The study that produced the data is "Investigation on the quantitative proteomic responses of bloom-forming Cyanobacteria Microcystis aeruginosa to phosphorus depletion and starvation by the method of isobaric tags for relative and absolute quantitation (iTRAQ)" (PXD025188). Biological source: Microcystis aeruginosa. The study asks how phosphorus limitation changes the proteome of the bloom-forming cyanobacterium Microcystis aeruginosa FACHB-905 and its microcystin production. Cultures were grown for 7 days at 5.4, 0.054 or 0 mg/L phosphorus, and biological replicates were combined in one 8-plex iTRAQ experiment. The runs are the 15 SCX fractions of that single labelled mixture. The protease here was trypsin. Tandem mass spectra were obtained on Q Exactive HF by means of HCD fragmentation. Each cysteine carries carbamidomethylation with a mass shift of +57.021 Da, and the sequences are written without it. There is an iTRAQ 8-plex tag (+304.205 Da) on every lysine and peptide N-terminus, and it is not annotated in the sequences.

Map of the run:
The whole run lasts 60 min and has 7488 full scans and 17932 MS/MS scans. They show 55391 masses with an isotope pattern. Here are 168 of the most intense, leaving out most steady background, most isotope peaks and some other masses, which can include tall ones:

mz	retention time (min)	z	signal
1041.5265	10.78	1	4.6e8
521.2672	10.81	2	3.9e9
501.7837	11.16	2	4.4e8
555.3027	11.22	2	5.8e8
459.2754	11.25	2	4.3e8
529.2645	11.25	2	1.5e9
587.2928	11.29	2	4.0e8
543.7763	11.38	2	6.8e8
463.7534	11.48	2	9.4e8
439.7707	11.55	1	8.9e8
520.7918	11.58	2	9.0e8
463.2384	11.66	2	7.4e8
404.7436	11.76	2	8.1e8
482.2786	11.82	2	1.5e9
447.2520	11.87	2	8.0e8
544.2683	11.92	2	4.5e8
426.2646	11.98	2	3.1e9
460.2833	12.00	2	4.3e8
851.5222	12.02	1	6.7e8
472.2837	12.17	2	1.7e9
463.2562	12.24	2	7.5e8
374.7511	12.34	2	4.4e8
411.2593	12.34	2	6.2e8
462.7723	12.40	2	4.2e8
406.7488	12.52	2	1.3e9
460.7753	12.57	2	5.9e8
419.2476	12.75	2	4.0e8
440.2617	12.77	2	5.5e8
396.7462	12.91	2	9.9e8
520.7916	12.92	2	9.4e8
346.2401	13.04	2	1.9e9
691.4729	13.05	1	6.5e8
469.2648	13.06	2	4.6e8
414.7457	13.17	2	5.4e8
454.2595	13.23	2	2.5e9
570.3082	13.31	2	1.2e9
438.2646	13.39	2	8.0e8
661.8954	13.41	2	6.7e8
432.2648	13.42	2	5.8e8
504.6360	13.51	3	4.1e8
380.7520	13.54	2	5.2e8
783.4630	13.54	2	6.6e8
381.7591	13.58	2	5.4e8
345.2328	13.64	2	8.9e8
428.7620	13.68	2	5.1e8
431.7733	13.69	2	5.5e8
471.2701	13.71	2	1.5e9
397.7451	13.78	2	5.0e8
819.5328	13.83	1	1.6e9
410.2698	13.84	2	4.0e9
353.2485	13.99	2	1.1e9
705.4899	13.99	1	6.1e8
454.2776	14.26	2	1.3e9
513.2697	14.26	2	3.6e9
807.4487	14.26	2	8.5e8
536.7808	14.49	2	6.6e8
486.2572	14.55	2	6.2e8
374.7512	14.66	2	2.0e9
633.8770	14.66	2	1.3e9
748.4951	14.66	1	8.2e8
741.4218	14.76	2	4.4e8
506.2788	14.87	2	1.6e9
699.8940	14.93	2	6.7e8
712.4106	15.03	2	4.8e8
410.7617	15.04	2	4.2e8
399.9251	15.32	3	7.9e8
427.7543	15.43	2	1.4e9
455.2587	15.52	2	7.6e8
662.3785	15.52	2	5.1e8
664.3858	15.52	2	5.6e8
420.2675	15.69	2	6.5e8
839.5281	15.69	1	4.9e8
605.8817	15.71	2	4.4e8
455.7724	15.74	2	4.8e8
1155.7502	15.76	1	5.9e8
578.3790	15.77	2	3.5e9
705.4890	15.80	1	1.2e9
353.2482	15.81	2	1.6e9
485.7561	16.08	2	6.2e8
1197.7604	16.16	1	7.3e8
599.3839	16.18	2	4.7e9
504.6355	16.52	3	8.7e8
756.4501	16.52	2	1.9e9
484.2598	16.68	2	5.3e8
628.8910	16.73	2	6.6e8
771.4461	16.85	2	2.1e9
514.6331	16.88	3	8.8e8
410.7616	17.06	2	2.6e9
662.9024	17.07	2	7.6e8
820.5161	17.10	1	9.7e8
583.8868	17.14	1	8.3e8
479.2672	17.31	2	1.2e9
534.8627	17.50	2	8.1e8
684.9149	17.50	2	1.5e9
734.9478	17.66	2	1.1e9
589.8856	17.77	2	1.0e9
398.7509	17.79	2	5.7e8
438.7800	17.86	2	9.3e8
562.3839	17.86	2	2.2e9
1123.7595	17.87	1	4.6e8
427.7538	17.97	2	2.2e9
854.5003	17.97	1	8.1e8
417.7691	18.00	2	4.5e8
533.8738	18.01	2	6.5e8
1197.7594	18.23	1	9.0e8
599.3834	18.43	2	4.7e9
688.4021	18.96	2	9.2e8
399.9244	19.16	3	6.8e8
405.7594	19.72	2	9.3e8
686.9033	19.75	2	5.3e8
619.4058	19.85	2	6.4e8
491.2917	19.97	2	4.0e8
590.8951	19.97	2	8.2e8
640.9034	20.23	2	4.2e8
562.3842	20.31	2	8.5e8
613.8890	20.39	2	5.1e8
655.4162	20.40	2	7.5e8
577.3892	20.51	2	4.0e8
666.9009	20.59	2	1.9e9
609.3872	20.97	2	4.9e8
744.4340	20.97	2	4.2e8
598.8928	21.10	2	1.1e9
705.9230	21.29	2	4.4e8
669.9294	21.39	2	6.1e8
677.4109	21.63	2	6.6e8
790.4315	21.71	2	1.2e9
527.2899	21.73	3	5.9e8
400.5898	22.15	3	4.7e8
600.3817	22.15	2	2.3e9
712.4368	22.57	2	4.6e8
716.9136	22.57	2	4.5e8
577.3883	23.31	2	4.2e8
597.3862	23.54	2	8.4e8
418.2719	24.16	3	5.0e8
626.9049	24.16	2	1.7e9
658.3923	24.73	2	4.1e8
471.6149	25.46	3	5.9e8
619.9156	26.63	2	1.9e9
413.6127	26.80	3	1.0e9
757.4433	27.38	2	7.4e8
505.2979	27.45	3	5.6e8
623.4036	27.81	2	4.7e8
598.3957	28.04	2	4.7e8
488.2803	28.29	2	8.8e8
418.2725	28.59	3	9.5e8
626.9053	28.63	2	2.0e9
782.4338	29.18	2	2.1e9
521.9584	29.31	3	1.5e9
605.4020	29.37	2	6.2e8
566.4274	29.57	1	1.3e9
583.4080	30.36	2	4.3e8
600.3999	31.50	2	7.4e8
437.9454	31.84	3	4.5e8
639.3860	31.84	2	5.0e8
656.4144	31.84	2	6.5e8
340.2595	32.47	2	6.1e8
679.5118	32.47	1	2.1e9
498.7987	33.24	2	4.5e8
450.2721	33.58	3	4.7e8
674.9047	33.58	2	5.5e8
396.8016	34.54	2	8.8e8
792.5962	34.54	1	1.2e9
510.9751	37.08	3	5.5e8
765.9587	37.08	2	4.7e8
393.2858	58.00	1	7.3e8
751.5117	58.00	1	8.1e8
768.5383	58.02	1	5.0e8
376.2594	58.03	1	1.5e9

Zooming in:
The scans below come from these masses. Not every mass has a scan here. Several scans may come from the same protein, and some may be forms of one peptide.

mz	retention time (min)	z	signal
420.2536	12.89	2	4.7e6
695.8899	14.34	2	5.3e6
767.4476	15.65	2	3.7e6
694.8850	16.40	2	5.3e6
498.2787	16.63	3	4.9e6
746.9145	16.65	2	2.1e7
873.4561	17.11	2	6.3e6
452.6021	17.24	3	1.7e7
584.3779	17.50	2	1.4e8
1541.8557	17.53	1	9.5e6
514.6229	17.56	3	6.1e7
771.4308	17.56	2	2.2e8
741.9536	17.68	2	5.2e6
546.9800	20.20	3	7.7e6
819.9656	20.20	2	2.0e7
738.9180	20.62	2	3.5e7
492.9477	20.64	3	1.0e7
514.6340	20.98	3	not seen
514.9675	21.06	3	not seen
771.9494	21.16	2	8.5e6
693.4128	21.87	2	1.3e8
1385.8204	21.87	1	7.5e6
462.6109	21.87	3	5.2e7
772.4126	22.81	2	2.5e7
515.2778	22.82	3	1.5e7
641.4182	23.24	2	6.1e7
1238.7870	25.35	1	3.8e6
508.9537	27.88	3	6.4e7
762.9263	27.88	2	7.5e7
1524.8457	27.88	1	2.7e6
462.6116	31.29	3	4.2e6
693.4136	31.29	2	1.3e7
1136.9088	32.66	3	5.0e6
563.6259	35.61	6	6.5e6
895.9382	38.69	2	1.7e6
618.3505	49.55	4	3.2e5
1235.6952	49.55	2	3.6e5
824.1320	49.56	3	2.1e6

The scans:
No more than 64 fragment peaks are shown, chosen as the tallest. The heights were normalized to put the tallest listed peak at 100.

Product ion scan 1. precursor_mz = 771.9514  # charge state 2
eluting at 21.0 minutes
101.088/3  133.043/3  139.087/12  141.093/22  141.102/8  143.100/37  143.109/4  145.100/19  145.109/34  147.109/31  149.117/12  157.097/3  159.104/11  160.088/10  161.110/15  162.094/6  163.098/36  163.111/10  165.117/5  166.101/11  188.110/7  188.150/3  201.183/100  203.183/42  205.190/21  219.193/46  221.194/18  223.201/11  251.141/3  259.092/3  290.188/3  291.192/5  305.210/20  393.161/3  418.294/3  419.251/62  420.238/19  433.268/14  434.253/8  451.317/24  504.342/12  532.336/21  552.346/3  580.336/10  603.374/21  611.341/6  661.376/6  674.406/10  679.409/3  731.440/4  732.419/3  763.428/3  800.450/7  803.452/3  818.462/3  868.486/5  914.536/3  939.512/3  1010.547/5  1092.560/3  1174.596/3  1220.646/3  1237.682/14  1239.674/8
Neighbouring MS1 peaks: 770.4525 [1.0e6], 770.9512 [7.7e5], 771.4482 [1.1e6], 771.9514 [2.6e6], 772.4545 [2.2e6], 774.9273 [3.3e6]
Assignments:
mz,ion
133.043,Imm-C(cam)
305.210,cleaved tag
419.251,b1+
451.317,y1+
504.342,a2+
532.336,b2+
603.374,b3+
611.341,y2+
674.406,b4+
731.440,b5+
800.450,b6-H2O+
818.462,b6+
868.486,y5+
914.536,b7-NH3+
939.512,y6+
1010.547,y7+
Best candidate: NIAAGSLCK as its M+1 isotope, probability 0.99
From: Phosphoribosylaminoimidazole-succinocarboxamide synthase (purC, B0JLD6)

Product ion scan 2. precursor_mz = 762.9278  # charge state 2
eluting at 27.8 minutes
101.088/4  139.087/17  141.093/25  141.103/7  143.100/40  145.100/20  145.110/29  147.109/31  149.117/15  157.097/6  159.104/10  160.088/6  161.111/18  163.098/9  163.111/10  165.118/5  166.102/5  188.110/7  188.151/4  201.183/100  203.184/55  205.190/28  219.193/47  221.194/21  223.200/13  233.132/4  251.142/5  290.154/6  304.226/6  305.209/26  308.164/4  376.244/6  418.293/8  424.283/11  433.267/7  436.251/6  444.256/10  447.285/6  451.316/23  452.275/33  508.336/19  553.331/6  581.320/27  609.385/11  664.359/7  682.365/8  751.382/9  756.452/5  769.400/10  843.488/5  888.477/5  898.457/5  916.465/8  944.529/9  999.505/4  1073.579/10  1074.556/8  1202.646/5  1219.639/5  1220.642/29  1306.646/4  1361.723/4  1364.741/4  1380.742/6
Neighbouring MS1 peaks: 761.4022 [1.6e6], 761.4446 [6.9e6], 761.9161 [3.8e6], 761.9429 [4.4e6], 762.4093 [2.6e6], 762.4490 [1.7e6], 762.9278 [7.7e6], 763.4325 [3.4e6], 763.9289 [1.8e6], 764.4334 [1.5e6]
Assignments:
mz,ion
305.209,cleaved tag
424.283,a1+
451.316,y1+
452.275,b1+
508.336,y2+
553.331,a2+
581.320,b2+
609.385,y3+
664.359,b3-H2O+
682.365,b3+
751.382,b4-H2O+
756.452,y4+
769.400,b4+
843.488,y5+
888.477,a5+
898.457,b5-H2O+
916.465,b5+
944.529,y6+
999.505,b6-H2O+
1073.579,y7+
Best candidate: FETSFTGK, probability 0.99
From: Porin type major outer membrane protein (MAE_27990, B0JJH9)

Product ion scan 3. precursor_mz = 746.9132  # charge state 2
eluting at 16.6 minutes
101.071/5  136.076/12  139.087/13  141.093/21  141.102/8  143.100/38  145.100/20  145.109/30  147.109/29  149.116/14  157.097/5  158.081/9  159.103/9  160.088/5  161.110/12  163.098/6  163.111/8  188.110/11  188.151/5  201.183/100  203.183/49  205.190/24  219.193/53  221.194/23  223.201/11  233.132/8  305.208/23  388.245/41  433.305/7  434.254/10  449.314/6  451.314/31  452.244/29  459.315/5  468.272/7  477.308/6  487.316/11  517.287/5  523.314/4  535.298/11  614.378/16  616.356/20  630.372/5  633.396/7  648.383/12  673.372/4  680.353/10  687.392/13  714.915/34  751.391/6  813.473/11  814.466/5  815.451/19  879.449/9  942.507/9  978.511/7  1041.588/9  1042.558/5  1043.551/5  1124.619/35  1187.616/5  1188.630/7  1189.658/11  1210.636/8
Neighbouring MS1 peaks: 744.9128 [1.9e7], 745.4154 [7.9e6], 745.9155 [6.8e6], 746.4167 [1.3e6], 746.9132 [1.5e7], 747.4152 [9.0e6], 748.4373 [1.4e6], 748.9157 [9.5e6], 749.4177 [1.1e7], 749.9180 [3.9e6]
Assignments:
mz,ion
101.071,Imm-Q
136.076,Imm-Y
305.208,cleaved tag
433.305,y1-H2O+
451.314,y1+
452.244,b1+
487.316,b2-CH4SO+
523.314,a2+
614.378,y2+
616.356,b3-CH4SO+
680.353,b3+
687.392,b4-CH4SO+
714.915,precursor-CH4SO++
751.391,b4+
813.473,y4+
815.451,b5-CH4SO+
879.449,b5+
942.507,y5+
978.511,b6-CH4SO+
1041.588,y6+
Best candidate: M[+15.9949]VEAQYK, probability 0.90
From: Porin type major outer membrane protein (MAE_27990, B0JJH9)

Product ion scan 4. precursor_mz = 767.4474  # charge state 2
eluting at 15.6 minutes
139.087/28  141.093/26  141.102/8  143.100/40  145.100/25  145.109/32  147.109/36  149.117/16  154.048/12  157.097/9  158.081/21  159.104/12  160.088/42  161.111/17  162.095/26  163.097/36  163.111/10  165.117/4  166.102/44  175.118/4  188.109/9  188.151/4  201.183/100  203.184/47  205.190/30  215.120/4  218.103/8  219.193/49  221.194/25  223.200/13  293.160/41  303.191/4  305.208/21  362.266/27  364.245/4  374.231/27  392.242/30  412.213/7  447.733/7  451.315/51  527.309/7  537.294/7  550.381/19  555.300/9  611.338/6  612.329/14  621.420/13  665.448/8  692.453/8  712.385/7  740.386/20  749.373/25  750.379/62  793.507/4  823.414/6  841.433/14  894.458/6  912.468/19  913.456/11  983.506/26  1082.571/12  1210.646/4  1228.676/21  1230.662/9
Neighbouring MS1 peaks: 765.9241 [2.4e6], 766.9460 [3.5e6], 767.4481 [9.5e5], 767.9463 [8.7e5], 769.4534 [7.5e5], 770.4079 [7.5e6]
Assignments:
mz,ion
305.208,cleaved tag
364.245,a1+
392.242,b1+
451.315,y1+
527.309,a2+
537.294,b2-H2O+
550.381,y2+
555.300,b2+
612.329,b3+
621.420,y3+
692.453,y4+
712.385,a4+
740.386,b4+
793.507,y5+
823.414,b5-H2O+
841.433,b5+
894.458,b6-H2O+
912.468,b6+
983.506,b7+
1082.571,b8+
Best candidate: SYGQTAAVK as its M+1 isotope, probability 0.99
From: ABC-transporter ATP-binding protein (MAE_14660, B0JUA0)

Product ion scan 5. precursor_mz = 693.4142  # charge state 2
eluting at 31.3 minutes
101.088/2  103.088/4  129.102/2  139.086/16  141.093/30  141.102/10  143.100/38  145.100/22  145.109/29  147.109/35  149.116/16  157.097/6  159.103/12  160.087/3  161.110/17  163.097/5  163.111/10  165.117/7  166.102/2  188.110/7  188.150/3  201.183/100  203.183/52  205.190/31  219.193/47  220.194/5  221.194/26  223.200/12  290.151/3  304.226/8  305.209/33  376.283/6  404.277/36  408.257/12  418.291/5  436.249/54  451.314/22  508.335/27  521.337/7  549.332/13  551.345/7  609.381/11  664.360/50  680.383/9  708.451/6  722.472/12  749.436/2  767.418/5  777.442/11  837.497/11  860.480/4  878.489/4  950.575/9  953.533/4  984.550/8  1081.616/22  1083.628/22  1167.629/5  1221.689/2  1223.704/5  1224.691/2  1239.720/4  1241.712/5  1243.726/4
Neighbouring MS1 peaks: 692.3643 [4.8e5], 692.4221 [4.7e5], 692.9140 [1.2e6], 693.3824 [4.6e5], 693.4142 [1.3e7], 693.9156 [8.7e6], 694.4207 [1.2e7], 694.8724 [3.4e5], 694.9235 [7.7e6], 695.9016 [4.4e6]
Assignments:
mz,ion
305.209,cleaved tag
408.257,a1+
436.249,b1+
451.314,y1+
508.335,y2+
521.337,a2+
549.332,b2+
609.381,y3+
664.360,b3+
722.472,y4+
777.442,b4+
837.497,y5+
860.480,b5-H2O+
878.489,b5+
950.575,y6+
Best candidate: MLDLTGK, probability 0.99
From: Enoyl-[acyl-carrier-protein] reductase [NADH] (MAE_01820, B0JRF9)

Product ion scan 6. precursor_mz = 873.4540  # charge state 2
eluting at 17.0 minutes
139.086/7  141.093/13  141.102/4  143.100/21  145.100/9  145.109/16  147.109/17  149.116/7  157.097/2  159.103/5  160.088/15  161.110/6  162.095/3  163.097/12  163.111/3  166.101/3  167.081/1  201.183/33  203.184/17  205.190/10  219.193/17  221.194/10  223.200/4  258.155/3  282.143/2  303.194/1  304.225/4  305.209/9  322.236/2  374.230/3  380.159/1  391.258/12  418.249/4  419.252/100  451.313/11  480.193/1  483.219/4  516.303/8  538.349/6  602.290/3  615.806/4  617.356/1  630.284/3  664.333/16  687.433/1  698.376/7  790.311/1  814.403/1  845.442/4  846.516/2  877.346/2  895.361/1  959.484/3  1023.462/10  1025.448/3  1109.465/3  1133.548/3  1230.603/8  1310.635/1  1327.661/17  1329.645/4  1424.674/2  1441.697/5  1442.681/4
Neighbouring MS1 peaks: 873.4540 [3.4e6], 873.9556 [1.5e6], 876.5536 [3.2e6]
Assignments:
mz,ion
282.143,internal PPS
305.209,cleaved tag
391.258,a1+
419.252,b1+
451.313,y1+
483.219,internal PPSSN
516.303,b2+
538.349,y2+
615.806,y8++
630.284,internal PPSSNF
664.333,y9++
698.376,y3+
845.442,y4+
959.484,y5+
1133.548,y7+
1230.603,y8+
1310.635,y9-NH3+
1327.661,y9+
Best candidate: NPPSSNFCSK, probability 0.98
From: Zinc-ribbon domain-containing protein (MAE_54080, B0JGG4)

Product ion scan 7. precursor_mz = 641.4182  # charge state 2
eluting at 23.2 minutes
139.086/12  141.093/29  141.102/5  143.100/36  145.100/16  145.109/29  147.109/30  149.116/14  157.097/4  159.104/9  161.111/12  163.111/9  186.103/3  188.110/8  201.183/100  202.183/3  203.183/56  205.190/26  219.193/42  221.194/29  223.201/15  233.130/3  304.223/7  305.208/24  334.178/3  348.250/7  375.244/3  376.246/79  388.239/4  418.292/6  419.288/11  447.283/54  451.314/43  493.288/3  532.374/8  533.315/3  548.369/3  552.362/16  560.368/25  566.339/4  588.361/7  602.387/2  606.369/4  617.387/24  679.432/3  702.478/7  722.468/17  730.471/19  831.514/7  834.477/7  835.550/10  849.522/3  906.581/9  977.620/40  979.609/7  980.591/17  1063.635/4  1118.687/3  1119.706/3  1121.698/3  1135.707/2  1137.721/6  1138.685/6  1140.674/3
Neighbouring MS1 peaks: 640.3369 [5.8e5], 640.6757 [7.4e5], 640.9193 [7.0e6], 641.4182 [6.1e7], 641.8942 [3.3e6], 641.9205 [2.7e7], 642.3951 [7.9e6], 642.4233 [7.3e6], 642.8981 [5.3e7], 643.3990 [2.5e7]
Assignments:
mz,ion
305.208,cleaved tag
348.250,a1+
376.246,b1+
419.288,a2+
447.283,b2+
451.314,y1+
532.374,a3+
552.362,y2+
560.368,b3+
617.387,b4+
702.478,a5+
722.468,y4+
730.471,b5+
831.514,b6+
835.550,y5+
906.581,y6+
Best candidate: AALGLTK, probability 0.80
From: Uncharacterized AAA domain-containing protein ycf46 (MAE_26800, B0JIK4), if the peptide is right

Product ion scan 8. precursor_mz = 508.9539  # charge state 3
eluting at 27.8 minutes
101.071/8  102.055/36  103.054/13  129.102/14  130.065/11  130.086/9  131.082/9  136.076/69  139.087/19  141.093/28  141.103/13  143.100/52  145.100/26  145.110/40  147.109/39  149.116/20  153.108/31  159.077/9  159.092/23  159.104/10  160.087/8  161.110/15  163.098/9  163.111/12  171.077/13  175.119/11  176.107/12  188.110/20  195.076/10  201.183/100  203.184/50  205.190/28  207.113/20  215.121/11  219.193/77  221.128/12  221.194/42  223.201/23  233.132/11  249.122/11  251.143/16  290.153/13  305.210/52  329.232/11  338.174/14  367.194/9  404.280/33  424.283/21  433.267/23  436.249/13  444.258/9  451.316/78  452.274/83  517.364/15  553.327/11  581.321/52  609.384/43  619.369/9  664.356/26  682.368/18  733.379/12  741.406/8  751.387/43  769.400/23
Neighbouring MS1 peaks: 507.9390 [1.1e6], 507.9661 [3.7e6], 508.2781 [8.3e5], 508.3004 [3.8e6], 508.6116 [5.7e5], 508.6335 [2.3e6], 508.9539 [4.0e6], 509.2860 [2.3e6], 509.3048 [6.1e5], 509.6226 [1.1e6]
The same neutral mass as scan 2, in a different charge state and at about the same time. The peaks in common include that scan's b2+, b3+, b4+, y1+ and y3+.
Assignments:
mz,ion
102.055,Imm-E
305.210,cleaved tag
424.283,a1+
451.316,y1+
553.327,a2+
581.321,b2+
609.384,y3+
664.356,b3-H2O+
682.368,b3+
741.406,a4+
751.387,b4-H2O+
769.400,b4+
Best candidate: FETSFTGK, probability 0.99
From: Porin type major outer membrane protein (MAE_27990, B0JJH9)

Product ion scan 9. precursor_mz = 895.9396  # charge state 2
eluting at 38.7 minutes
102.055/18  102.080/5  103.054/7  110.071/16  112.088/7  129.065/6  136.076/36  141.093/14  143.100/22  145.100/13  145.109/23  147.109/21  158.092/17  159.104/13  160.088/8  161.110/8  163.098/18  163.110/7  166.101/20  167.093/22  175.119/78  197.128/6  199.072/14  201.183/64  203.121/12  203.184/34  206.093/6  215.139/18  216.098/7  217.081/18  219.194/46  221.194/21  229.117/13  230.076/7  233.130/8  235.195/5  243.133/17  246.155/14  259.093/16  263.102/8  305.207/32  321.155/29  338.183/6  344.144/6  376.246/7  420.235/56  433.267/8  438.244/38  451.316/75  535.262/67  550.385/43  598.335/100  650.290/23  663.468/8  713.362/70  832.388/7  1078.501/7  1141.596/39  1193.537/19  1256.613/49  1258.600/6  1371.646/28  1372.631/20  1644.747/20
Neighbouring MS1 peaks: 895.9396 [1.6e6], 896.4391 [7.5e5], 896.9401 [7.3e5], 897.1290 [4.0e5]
Assignments:
mz,ion
112.088,Imm-R-NH3
136.076,Imm-Y
158.092,y1-NH3+
175.119,y1+
197.128,internal TI-H2O
215.139,internal TI
229.117,internal ID
321.155,y2-NH3+
338.183,y2+
344.144,internal IDD
420.235,b1+
535.262,b2+
598.335,y4+
650.290,b3+
713.362,y5+
832.388,b5-H2O+
1078.501,b7+
1141.596,y9+
1193.537,b8+
1256.613,y10+
1371.646,y11+
Best candidate: DN[+0.9840]DVTIDDLFYR, probability 0.99
From: Porin type major outer membrane protein (MAE_27990, B0JJH9)

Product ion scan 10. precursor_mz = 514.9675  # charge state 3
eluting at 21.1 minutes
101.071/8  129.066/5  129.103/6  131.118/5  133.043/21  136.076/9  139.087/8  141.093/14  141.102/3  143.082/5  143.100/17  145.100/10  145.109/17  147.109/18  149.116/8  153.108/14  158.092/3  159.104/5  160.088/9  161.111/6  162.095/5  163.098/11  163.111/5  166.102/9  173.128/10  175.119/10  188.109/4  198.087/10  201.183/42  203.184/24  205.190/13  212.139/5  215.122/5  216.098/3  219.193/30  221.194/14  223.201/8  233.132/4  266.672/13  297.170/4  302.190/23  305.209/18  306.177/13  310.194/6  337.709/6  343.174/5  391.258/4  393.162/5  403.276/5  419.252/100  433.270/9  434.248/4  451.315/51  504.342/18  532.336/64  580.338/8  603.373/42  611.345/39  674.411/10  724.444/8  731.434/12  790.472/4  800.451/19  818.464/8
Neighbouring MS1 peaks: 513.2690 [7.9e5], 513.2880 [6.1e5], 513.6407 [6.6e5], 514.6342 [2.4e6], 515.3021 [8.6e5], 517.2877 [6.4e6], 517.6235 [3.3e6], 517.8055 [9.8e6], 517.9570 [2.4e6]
Assignments:
mz,ion
101.071,internal AG-CO
129.066,internal AG
133.043,Imm-C(cam)
143.082,internal AA
198.087,internal AGS-H2O
216.098,internal AGS
305.209,cleaved tag
306.177,y2++
391.258,a1+
419.252,b1+
451.315,y1+
504.342,a2+
532.336,b2+
603.373,b3+
611.345,y2+
674.411,b4+
731.434,b5+
790.472,a6+
800.451,b6-H2O+
818.464,b6+
Best candidate: NIAAGSLCK as its M+1 isotope, probability 0.99
From: Phosphoribosylaminoimidazole-succinocarboxamide synthase (purC, B0JLD6)

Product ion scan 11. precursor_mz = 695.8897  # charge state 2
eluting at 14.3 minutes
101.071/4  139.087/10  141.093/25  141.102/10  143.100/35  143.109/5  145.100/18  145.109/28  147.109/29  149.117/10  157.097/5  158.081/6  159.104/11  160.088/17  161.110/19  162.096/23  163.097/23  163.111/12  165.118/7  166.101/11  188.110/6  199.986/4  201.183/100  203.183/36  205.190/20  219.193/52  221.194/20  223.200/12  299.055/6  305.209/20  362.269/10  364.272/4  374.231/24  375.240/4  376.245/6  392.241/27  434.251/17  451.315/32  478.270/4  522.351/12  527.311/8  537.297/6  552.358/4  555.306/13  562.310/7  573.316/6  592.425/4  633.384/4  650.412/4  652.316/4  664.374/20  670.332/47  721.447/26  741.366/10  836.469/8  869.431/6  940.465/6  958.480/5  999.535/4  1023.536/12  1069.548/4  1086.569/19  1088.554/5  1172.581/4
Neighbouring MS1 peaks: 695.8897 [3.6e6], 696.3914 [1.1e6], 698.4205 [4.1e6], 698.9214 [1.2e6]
Assignments:
mz,ion
101.071,Imm-Q
305.209,cleaved tag
392.241,b1+
451.315,y1+
522.351,y2+
527.311,a2+
537.297,b2-H2O+
555.306,b2+
633.384,y3-NH3+
650.412,y3+
652.316,b3-H2O+
670.332,b3+
721.447,y4+
741.366,b4+
836.469,y5+
869.431,b5+
940.465,b6+
999.535,y6+
Best candidate: SYN[+0.9840]AQAK, probability 0.99
From: CO2-hydration protein (cupA, B0JV04)

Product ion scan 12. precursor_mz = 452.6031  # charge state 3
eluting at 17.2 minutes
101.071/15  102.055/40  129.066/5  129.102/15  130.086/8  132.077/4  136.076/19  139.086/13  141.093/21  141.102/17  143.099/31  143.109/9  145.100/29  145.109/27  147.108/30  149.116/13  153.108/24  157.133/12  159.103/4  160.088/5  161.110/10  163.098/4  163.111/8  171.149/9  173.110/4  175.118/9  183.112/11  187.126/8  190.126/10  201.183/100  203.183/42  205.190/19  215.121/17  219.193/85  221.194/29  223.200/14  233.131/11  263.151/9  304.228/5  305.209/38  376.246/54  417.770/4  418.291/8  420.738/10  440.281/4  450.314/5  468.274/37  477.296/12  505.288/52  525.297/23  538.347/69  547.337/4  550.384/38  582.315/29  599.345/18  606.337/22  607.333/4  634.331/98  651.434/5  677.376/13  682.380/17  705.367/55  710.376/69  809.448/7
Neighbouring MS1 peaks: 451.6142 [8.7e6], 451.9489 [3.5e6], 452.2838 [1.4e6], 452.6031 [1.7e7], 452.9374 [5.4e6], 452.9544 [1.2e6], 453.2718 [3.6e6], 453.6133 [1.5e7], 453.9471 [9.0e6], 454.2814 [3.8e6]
Assignments:
mz,ion
102.055,Imm-E
305.209,cleaved tag
376.246,b1+
477.296,a2+
505.288,b2+
538.347,y2+
606.337,a3+
634.331,b3+
651.434,y3+
677.376,a4+
705.367,b4+
Best candidate: AEEAISK, probability 0.55
From: Uncharacterized AAA domain-containing protein ycf46 (MAE_26800, B0JIK4), if the peptide is right

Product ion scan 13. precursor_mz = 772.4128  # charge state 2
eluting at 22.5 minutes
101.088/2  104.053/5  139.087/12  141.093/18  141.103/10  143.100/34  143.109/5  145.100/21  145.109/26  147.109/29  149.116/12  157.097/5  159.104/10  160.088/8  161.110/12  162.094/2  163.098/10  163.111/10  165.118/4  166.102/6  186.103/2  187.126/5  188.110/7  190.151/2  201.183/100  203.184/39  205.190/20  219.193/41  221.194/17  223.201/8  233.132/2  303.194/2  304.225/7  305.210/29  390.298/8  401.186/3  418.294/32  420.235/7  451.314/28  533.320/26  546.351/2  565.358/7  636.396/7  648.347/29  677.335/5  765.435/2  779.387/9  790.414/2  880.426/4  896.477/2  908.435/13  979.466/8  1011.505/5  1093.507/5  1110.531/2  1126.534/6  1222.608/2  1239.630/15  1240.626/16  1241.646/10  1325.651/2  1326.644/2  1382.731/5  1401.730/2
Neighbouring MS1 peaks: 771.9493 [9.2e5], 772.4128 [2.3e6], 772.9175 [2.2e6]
Assignments:
mz,ion
104.053,Imm-M
305.210,cleaved tag
390.298,a1+
418.294,b1+
451.314,y1+
533.320,b2+
565.358,y2+
636.396,y3+
648.347,b3+
765.435,y4+
779.387,b4+
896.477,y5+
908.435,b5+
979.466,b6+
1011.505,y6+
1093.507,b7+
1126.534,y7+
Best candidate: IDDMEANK, probability 0.98
From: Antibiotic biosynthesis monooxygenase (MAE_02890, B0JMU7)

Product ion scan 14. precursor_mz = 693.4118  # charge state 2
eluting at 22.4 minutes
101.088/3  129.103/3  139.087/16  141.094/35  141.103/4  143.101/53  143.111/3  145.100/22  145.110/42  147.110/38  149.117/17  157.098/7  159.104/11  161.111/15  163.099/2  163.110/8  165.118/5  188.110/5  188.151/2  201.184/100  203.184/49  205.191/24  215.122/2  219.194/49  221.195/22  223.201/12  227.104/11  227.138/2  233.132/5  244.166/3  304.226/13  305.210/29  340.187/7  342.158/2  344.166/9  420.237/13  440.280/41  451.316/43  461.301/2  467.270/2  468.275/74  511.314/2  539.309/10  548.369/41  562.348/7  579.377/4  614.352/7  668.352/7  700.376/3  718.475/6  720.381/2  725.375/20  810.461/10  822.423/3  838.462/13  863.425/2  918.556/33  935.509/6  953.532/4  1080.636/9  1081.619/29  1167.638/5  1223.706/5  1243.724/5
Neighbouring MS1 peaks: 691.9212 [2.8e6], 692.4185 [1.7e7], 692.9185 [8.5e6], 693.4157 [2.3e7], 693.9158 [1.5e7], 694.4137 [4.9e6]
Assignments:
mz,ion
305.210,cleaved tag
440.280,a1+
451.316,y1+
468.275,b1+
511.314,a2+
539.309,b2+
548.369,y2+
668.352,b3+
718.475,y4+
725.375,b4+
810.461,a5+
838.462,b5+
918.556,y6+
935.509,b6+
Best candidate: YAEGLPK, probability 0.85
From: Serine hydroxymethyltransferase (glyA, B0JPX8)

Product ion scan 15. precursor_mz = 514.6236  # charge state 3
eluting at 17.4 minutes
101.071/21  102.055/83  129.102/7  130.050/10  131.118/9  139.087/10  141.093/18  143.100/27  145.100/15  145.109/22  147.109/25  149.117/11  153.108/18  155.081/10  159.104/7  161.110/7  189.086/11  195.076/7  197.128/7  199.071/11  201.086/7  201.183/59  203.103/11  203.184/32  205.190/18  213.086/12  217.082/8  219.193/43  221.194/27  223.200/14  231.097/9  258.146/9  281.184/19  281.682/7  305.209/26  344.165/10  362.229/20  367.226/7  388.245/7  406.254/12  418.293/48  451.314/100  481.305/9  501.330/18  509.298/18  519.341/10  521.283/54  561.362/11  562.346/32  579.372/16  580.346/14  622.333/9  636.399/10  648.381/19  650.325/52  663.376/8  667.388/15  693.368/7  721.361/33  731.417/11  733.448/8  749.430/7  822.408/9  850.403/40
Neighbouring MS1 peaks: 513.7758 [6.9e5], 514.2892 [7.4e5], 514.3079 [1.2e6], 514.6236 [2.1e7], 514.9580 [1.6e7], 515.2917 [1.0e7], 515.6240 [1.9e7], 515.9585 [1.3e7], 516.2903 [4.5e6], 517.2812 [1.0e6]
Assignments:
mz,ion
101.071,Imm-Q
102.055,Imm-E
305.209,cleaved tag
406.254,b1+
451.314,y1+
521.283,b2+
561.362,y2-H2O+
562.346,y2-NH3+
579.372,y2+
622.333,a3+
650.325,b3+
693.368,a4+
721.361,b4+
822.408,a5+
850.403,b5+
Best candidate: TDEAELQK, probability 0.99
From: Membrane protein of uknown function UCP014873 (MAE_59180, B0JJ32)

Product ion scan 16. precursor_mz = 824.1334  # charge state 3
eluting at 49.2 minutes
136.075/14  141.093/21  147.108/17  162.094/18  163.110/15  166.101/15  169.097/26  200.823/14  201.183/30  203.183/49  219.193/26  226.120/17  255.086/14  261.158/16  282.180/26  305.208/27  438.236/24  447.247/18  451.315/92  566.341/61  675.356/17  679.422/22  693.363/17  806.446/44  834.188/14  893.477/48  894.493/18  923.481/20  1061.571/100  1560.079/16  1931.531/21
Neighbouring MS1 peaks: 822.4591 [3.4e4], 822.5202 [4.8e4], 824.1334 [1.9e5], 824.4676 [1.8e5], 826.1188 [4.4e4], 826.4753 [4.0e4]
Assignments:
mz,ion
169.097,internal PA
261.158,internal LF
282.180,internal PAI
305.208,cleaved tag
451.315,y1+
566.341,y2+
675.356,b4-H2O+
679.422,y3+
693.363,b4+
806.446,b5+
893.477,b6+
923.481,y5+
1061.571,b8+
Best candidate: TAESISPAILFIDELDK, probability 0.99
From: Uncharacterized AAA domain-containing protein ycf46 (MAE_26800, B0JIK4)

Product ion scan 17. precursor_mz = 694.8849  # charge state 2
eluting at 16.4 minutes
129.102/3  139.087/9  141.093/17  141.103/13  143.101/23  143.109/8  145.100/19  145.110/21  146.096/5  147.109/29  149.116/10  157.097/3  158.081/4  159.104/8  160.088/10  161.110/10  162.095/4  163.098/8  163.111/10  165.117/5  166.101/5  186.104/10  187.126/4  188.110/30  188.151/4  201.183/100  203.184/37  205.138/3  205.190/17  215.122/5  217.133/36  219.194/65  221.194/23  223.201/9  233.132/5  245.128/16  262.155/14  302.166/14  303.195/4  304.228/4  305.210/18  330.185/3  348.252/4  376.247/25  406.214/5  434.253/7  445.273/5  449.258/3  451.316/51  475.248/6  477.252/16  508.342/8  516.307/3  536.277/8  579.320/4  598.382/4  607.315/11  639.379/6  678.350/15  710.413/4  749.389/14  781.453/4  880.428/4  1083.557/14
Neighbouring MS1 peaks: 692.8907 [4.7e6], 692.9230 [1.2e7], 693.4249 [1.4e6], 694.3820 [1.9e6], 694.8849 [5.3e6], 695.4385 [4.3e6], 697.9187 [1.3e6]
Assignments:
mz,ion
305.210,cleaved tag
348.252,a1+
376.247,b1+
451.316,y1+
508.342,y2+
536.277,b2+
579.320,a3+
607.315,b3+
639.379,y3+
678.350,b4+
710.413,y4+
749.389,b5+
781.453,y5+
880.428,b6+
Best candidate: ACAAAMGK as its M+1 isotope, probability 0.99
From: UDP-glucose 4-epimerase (MAE_46480, B0JUM2)

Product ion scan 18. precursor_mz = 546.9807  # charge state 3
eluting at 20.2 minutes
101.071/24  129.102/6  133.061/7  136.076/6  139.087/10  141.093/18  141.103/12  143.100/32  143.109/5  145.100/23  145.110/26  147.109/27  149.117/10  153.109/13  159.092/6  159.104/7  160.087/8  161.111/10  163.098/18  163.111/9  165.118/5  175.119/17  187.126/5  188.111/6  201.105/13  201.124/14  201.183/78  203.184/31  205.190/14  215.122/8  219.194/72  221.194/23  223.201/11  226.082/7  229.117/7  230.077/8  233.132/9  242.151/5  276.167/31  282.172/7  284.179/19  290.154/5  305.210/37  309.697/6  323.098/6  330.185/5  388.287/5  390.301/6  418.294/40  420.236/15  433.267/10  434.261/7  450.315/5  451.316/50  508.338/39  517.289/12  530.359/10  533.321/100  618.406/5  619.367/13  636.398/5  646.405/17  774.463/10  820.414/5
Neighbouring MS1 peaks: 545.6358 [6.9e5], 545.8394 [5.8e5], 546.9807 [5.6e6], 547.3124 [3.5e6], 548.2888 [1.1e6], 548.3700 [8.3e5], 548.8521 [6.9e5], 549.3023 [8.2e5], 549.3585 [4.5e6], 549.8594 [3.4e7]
Assignments:
mz,ion
101.071,Imm-Q
305.210,cleaved tag
390.301,a1+
418.294,b1+
451.316,y1+
508.338,y2+
533.321,b2+
618.406,a3+
619.367,y3-NH3+
636.398,y3+
646.405,b3+
774.463,b4+
Best candidate: IDLQNDQGK, probability 0.95
From: Inner membrane protein (oxaA, B0JN60)

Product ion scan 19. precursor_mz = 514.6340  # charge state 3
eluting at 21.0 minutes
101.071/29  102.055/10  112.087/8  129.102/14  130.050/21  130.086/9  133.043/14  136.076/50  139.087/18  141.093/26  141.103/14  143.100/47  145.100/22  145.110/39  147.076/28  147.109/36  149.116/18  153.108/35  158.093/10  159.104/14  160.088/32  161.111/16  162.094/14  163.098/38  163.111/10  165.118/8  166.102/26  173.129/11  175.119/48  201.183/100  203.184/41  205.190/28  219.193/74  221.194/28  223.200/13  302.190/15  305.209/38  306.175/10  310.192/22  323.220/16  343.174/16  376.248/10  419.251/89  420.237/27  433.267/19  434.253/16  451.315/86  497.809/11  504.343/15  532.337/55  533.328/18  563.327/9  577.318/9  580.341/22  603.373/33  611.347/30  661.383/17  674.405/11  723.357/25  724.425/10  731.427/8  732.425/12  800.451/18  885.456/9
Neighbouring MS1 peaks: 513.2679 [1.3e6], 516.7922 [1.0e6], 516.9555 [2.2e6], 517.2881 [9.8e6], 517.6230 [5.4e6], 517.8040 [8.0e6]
Assignments:
mz,ion
133.043,Imm-C(cam)
305.209,cleaved tag
306.175,y2++
419.251,b1+
451.315,y1+
504.343,a2+
532.337,b2+
603.373,b3+
611.347,y2+
674.405,b4+
724.425,y3+
731.427,b5+
800.451,b6-H2O+
Best candidate: NIAAGSLCK, probability 0.99
From: Phosphoribosylaminoimidazole-succinocarboxamide synthase (purC, B0JLD6)

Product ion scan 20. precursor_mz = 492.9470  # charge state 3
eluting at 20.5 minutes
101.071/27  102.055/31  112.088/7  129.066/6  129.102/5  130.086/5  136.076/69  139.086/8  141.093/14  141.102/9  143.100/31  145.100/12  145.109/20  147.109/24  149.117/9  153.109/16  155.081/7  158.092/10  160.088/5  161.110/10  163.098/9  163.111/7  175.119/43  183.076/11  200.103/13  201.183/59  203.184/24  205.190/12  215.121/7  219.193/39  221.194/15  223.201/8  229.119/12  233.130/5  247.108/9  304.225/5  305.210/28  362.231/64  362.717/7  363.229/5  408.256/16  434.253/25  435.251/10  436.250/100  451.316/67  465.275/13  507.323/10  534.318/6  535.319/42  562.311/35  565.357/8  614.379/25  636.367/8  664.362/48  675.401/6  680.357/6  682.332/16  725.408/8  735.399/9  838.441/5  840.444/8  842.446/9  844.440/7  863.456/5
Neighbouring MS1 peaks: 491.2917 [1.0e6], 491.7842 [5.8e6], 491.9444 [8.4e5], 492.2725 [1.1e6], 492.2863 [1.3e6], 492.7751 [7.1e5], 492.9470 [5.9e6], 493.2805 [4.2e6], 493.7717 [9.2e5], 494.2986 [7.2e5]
Against scan 3, this peptide measures about 15.99 Da lighter. The peaks in common include scan 3's y1+ and y2+. Moved by the same mass: scan 3's b1+ to 436.250, b3+ to 664.362, b4+ to 735.399, b5+ to 863.456.
Assignments:
mz,ion
101.071,Imm-Q
102.055,Imm-E
136.076,Imm-Y
305.210,cleaved tag
408.256,a1+
436.250,b1+
451.316,y1+
507.323,a2+
535.319,b2+
614.379,y2+
636.367,a3+
664.362,b3+
725.408,y3-NH3+
735.399,b4+
863.456,b5+
Best candidate: MVEAQYK, probability 0.99
From: Porin type major outer membrane protein (MAE_27990, B0JJH9)

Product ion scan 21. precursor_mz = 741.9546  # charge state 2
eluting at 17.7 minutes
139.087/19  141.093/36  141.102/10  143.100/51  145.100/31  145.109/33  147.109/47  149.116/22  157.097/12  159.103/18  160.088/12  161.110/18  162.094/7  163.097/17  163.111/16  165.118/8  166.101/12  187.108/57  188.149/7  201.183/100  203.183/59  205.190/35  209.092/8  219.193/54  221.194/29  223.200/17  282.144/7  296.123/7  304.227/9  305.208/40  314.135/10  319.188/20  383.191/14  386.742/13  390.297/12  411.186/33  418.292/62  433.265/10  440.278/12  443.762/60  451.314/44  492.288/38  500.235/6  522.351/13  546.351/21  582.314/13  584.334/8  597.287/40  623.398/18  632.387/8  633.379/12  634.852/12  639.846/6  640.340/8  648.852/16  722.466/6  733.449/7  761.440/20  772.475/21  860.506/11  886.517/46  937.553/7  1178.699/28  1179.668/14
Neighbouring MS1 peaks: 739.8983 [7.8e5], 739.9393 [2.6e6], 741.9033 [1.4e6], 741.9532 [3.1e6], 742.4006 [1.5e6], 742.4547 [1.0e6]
Assignments:
mz,ion
305.208,cleaved tag
390.297,a1+
418.292,b1+
451.314,y1+
522.351,y2+
546.351,b2+
623.398,y3+
633.379,b3+
722.466,y4+
733.449,a4+
761.440,b4+
860.506,b5+
937.553,y6+
Best candidate: IQSQVTAK, probability 0.99
From: Zinc-ribbon domain-containing protein (MAE_54080, B0JGG4)

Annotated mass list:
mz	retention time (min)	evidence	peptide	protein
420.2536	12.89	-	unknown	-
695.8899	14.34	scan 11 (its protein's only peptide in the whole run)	SYN[+0.9840]AQAK	cupA (rests on one peptide)
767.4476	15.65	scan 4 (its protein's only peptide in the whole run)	SYGQTAAVK as its M+1 isotope	ABC-transporter ATP-binding protein (B0JUA0) (rests on one peptide)
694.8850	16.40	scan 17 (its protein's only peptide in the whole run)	ACAAAMGK as its M+1 isotope	UDP-glucose 4-epimerase (B0JUM2) (rests on one peptide)
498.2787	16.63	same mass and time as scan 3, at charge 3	M[+15.9949]VEAQYK	Porin type major outer membrane protein (B0JJH9)
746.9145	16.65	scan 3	M[+15.9949]VEAQYK	Porin type major outer membrane protein (B0JJH9)
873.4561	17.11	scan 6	NPPSSNFCSK	Zinc-ribbon domain-containing protein (B0JGG4)
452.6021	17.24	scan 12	AEEAISK (uncertain)	Uncharacterized AAA domain-containing protein ycf46 (B0JIK4), if the peptide is right
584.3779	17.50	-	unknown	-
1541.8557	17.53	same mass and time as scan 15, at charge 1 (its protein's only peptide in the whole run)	TDEAELQK	Membrane protein of uknown function UCP014873 (B0JJ32) (rests on one peptide)
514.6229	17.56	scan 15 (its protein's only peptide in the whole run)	TDEAELQK	Membrane protein of uknown function UCP014873 (B0JJ32) (rests on one peptide)
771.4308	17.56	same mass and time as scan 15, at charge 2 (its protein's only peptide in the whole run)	TDEAELQK	Membrane protein of uknown function UCP014873 (B0JJ32) (rests on one peptide)
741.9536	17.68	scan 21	IQSQVTAK	Zinc-ribbon domain-containing protein (B0JGG4)
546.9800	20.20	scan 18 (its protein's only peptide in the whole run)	IDLQNDQGK	oxaA (rests on one peptide)
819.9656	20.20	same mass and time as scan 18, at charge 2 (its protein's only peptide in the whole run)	IDLQNDQGK	oxaA (rests on one peptide)
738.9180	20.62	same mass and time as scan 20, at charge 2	MVEAQYK	Porin type major outer membrane protein (B0JJH9)
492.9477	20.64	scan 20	MVEAQYK	Porin type major outer membrane protein (B0JJH9)
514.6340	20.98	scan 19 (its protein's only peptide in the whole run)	NIAAGSLCK	purC (rests on one peptide)
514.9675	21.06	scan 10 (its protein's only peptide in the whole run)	NIAAGSLCK as its M+1 isotope	purC (rests on one peptide)
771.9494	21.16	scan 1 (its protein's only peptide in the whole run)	NIAAGSLCK as its M+1 isotope	purC (rests on one peptide)
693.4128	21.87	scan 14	YAEGLPK	glyA
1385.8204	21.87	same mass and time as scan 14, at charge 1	YAEGLPK	glyA
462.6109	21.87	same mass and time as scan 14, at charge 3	YAEGLPK	glyA
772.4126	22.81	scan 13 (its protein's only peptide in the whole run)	IDDMEANK	Antibiotic biosynthesis monooxygenase (B0JMU7) (rests on one peptide)
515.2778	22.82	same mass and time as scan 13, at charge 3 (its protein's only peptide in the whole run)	IDDMEANK	Antibiotic biosynthesis monooxygenase (B0JMU7) (rests on one peptide)
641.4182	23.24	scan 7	AALGLTK (uncertain)	Uncharacterized AAA domain-containing protein ycf46 (B0JIK4), if the peptide is right
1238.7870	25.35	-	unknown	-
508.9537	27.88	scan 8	FETSFTGK	Porin type major outer membrane protein (B0JJH9)
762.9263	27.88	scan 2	FETSFTGK	Porin type major outer membrane protein (B0JJH9)
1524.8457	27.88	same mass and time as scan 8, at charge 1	FETSFTGK	Porin type major outer membrane protein (B0JJH9)
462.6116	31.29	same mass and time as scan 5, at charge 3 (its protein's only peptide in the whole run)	MLDLTGK	Enoyl-[acyl-carrier-protein] reductase [NADH] (B0JRF9) (rests on one peptide)
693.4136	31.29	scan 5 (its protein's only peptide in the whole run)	MLDLTGK	Enoyl-[acyl-carrier-protein] reductase [NADH] (B0JRF9) (rests on one peptide)
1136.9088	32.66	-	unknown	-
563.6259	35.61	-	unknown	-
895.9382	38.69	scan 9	DN[+0.9840]DVTIDDLFYR	Porin type major outer membrane protein (B0JJH9)
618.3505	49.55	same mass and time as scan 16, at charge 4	TAESISPAILFIDELDK	Uncharacterized AAA domain-containing protein ycf46 (B0JIK4)
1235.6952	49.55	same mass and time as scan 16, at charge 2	TAESISPAILFIDELDK	Uncharacterized AAA domain-containing protein ycf46 (B0JIK4)
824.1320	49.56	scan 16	TAESISPAILFIDELDK	Uncharacterized AAA domain-containing protein ycf46 (B0JIK4)

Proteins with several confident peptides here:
- Scans 2, 3, 8, 9 and 20: 3 peptides of Porin type major outer membrane protein (MAE_27990, B0JJH9). These scans cover residues 233-240, 276-287 and 517-523 of its 560 residues.
- Scans 6 and 21: 2 peptides of Zinc-ribbon domain-containing protein (MAE_54080, B0JGG4). These scans cover residues 973-980 and 1062-1071 of its 1078 residues.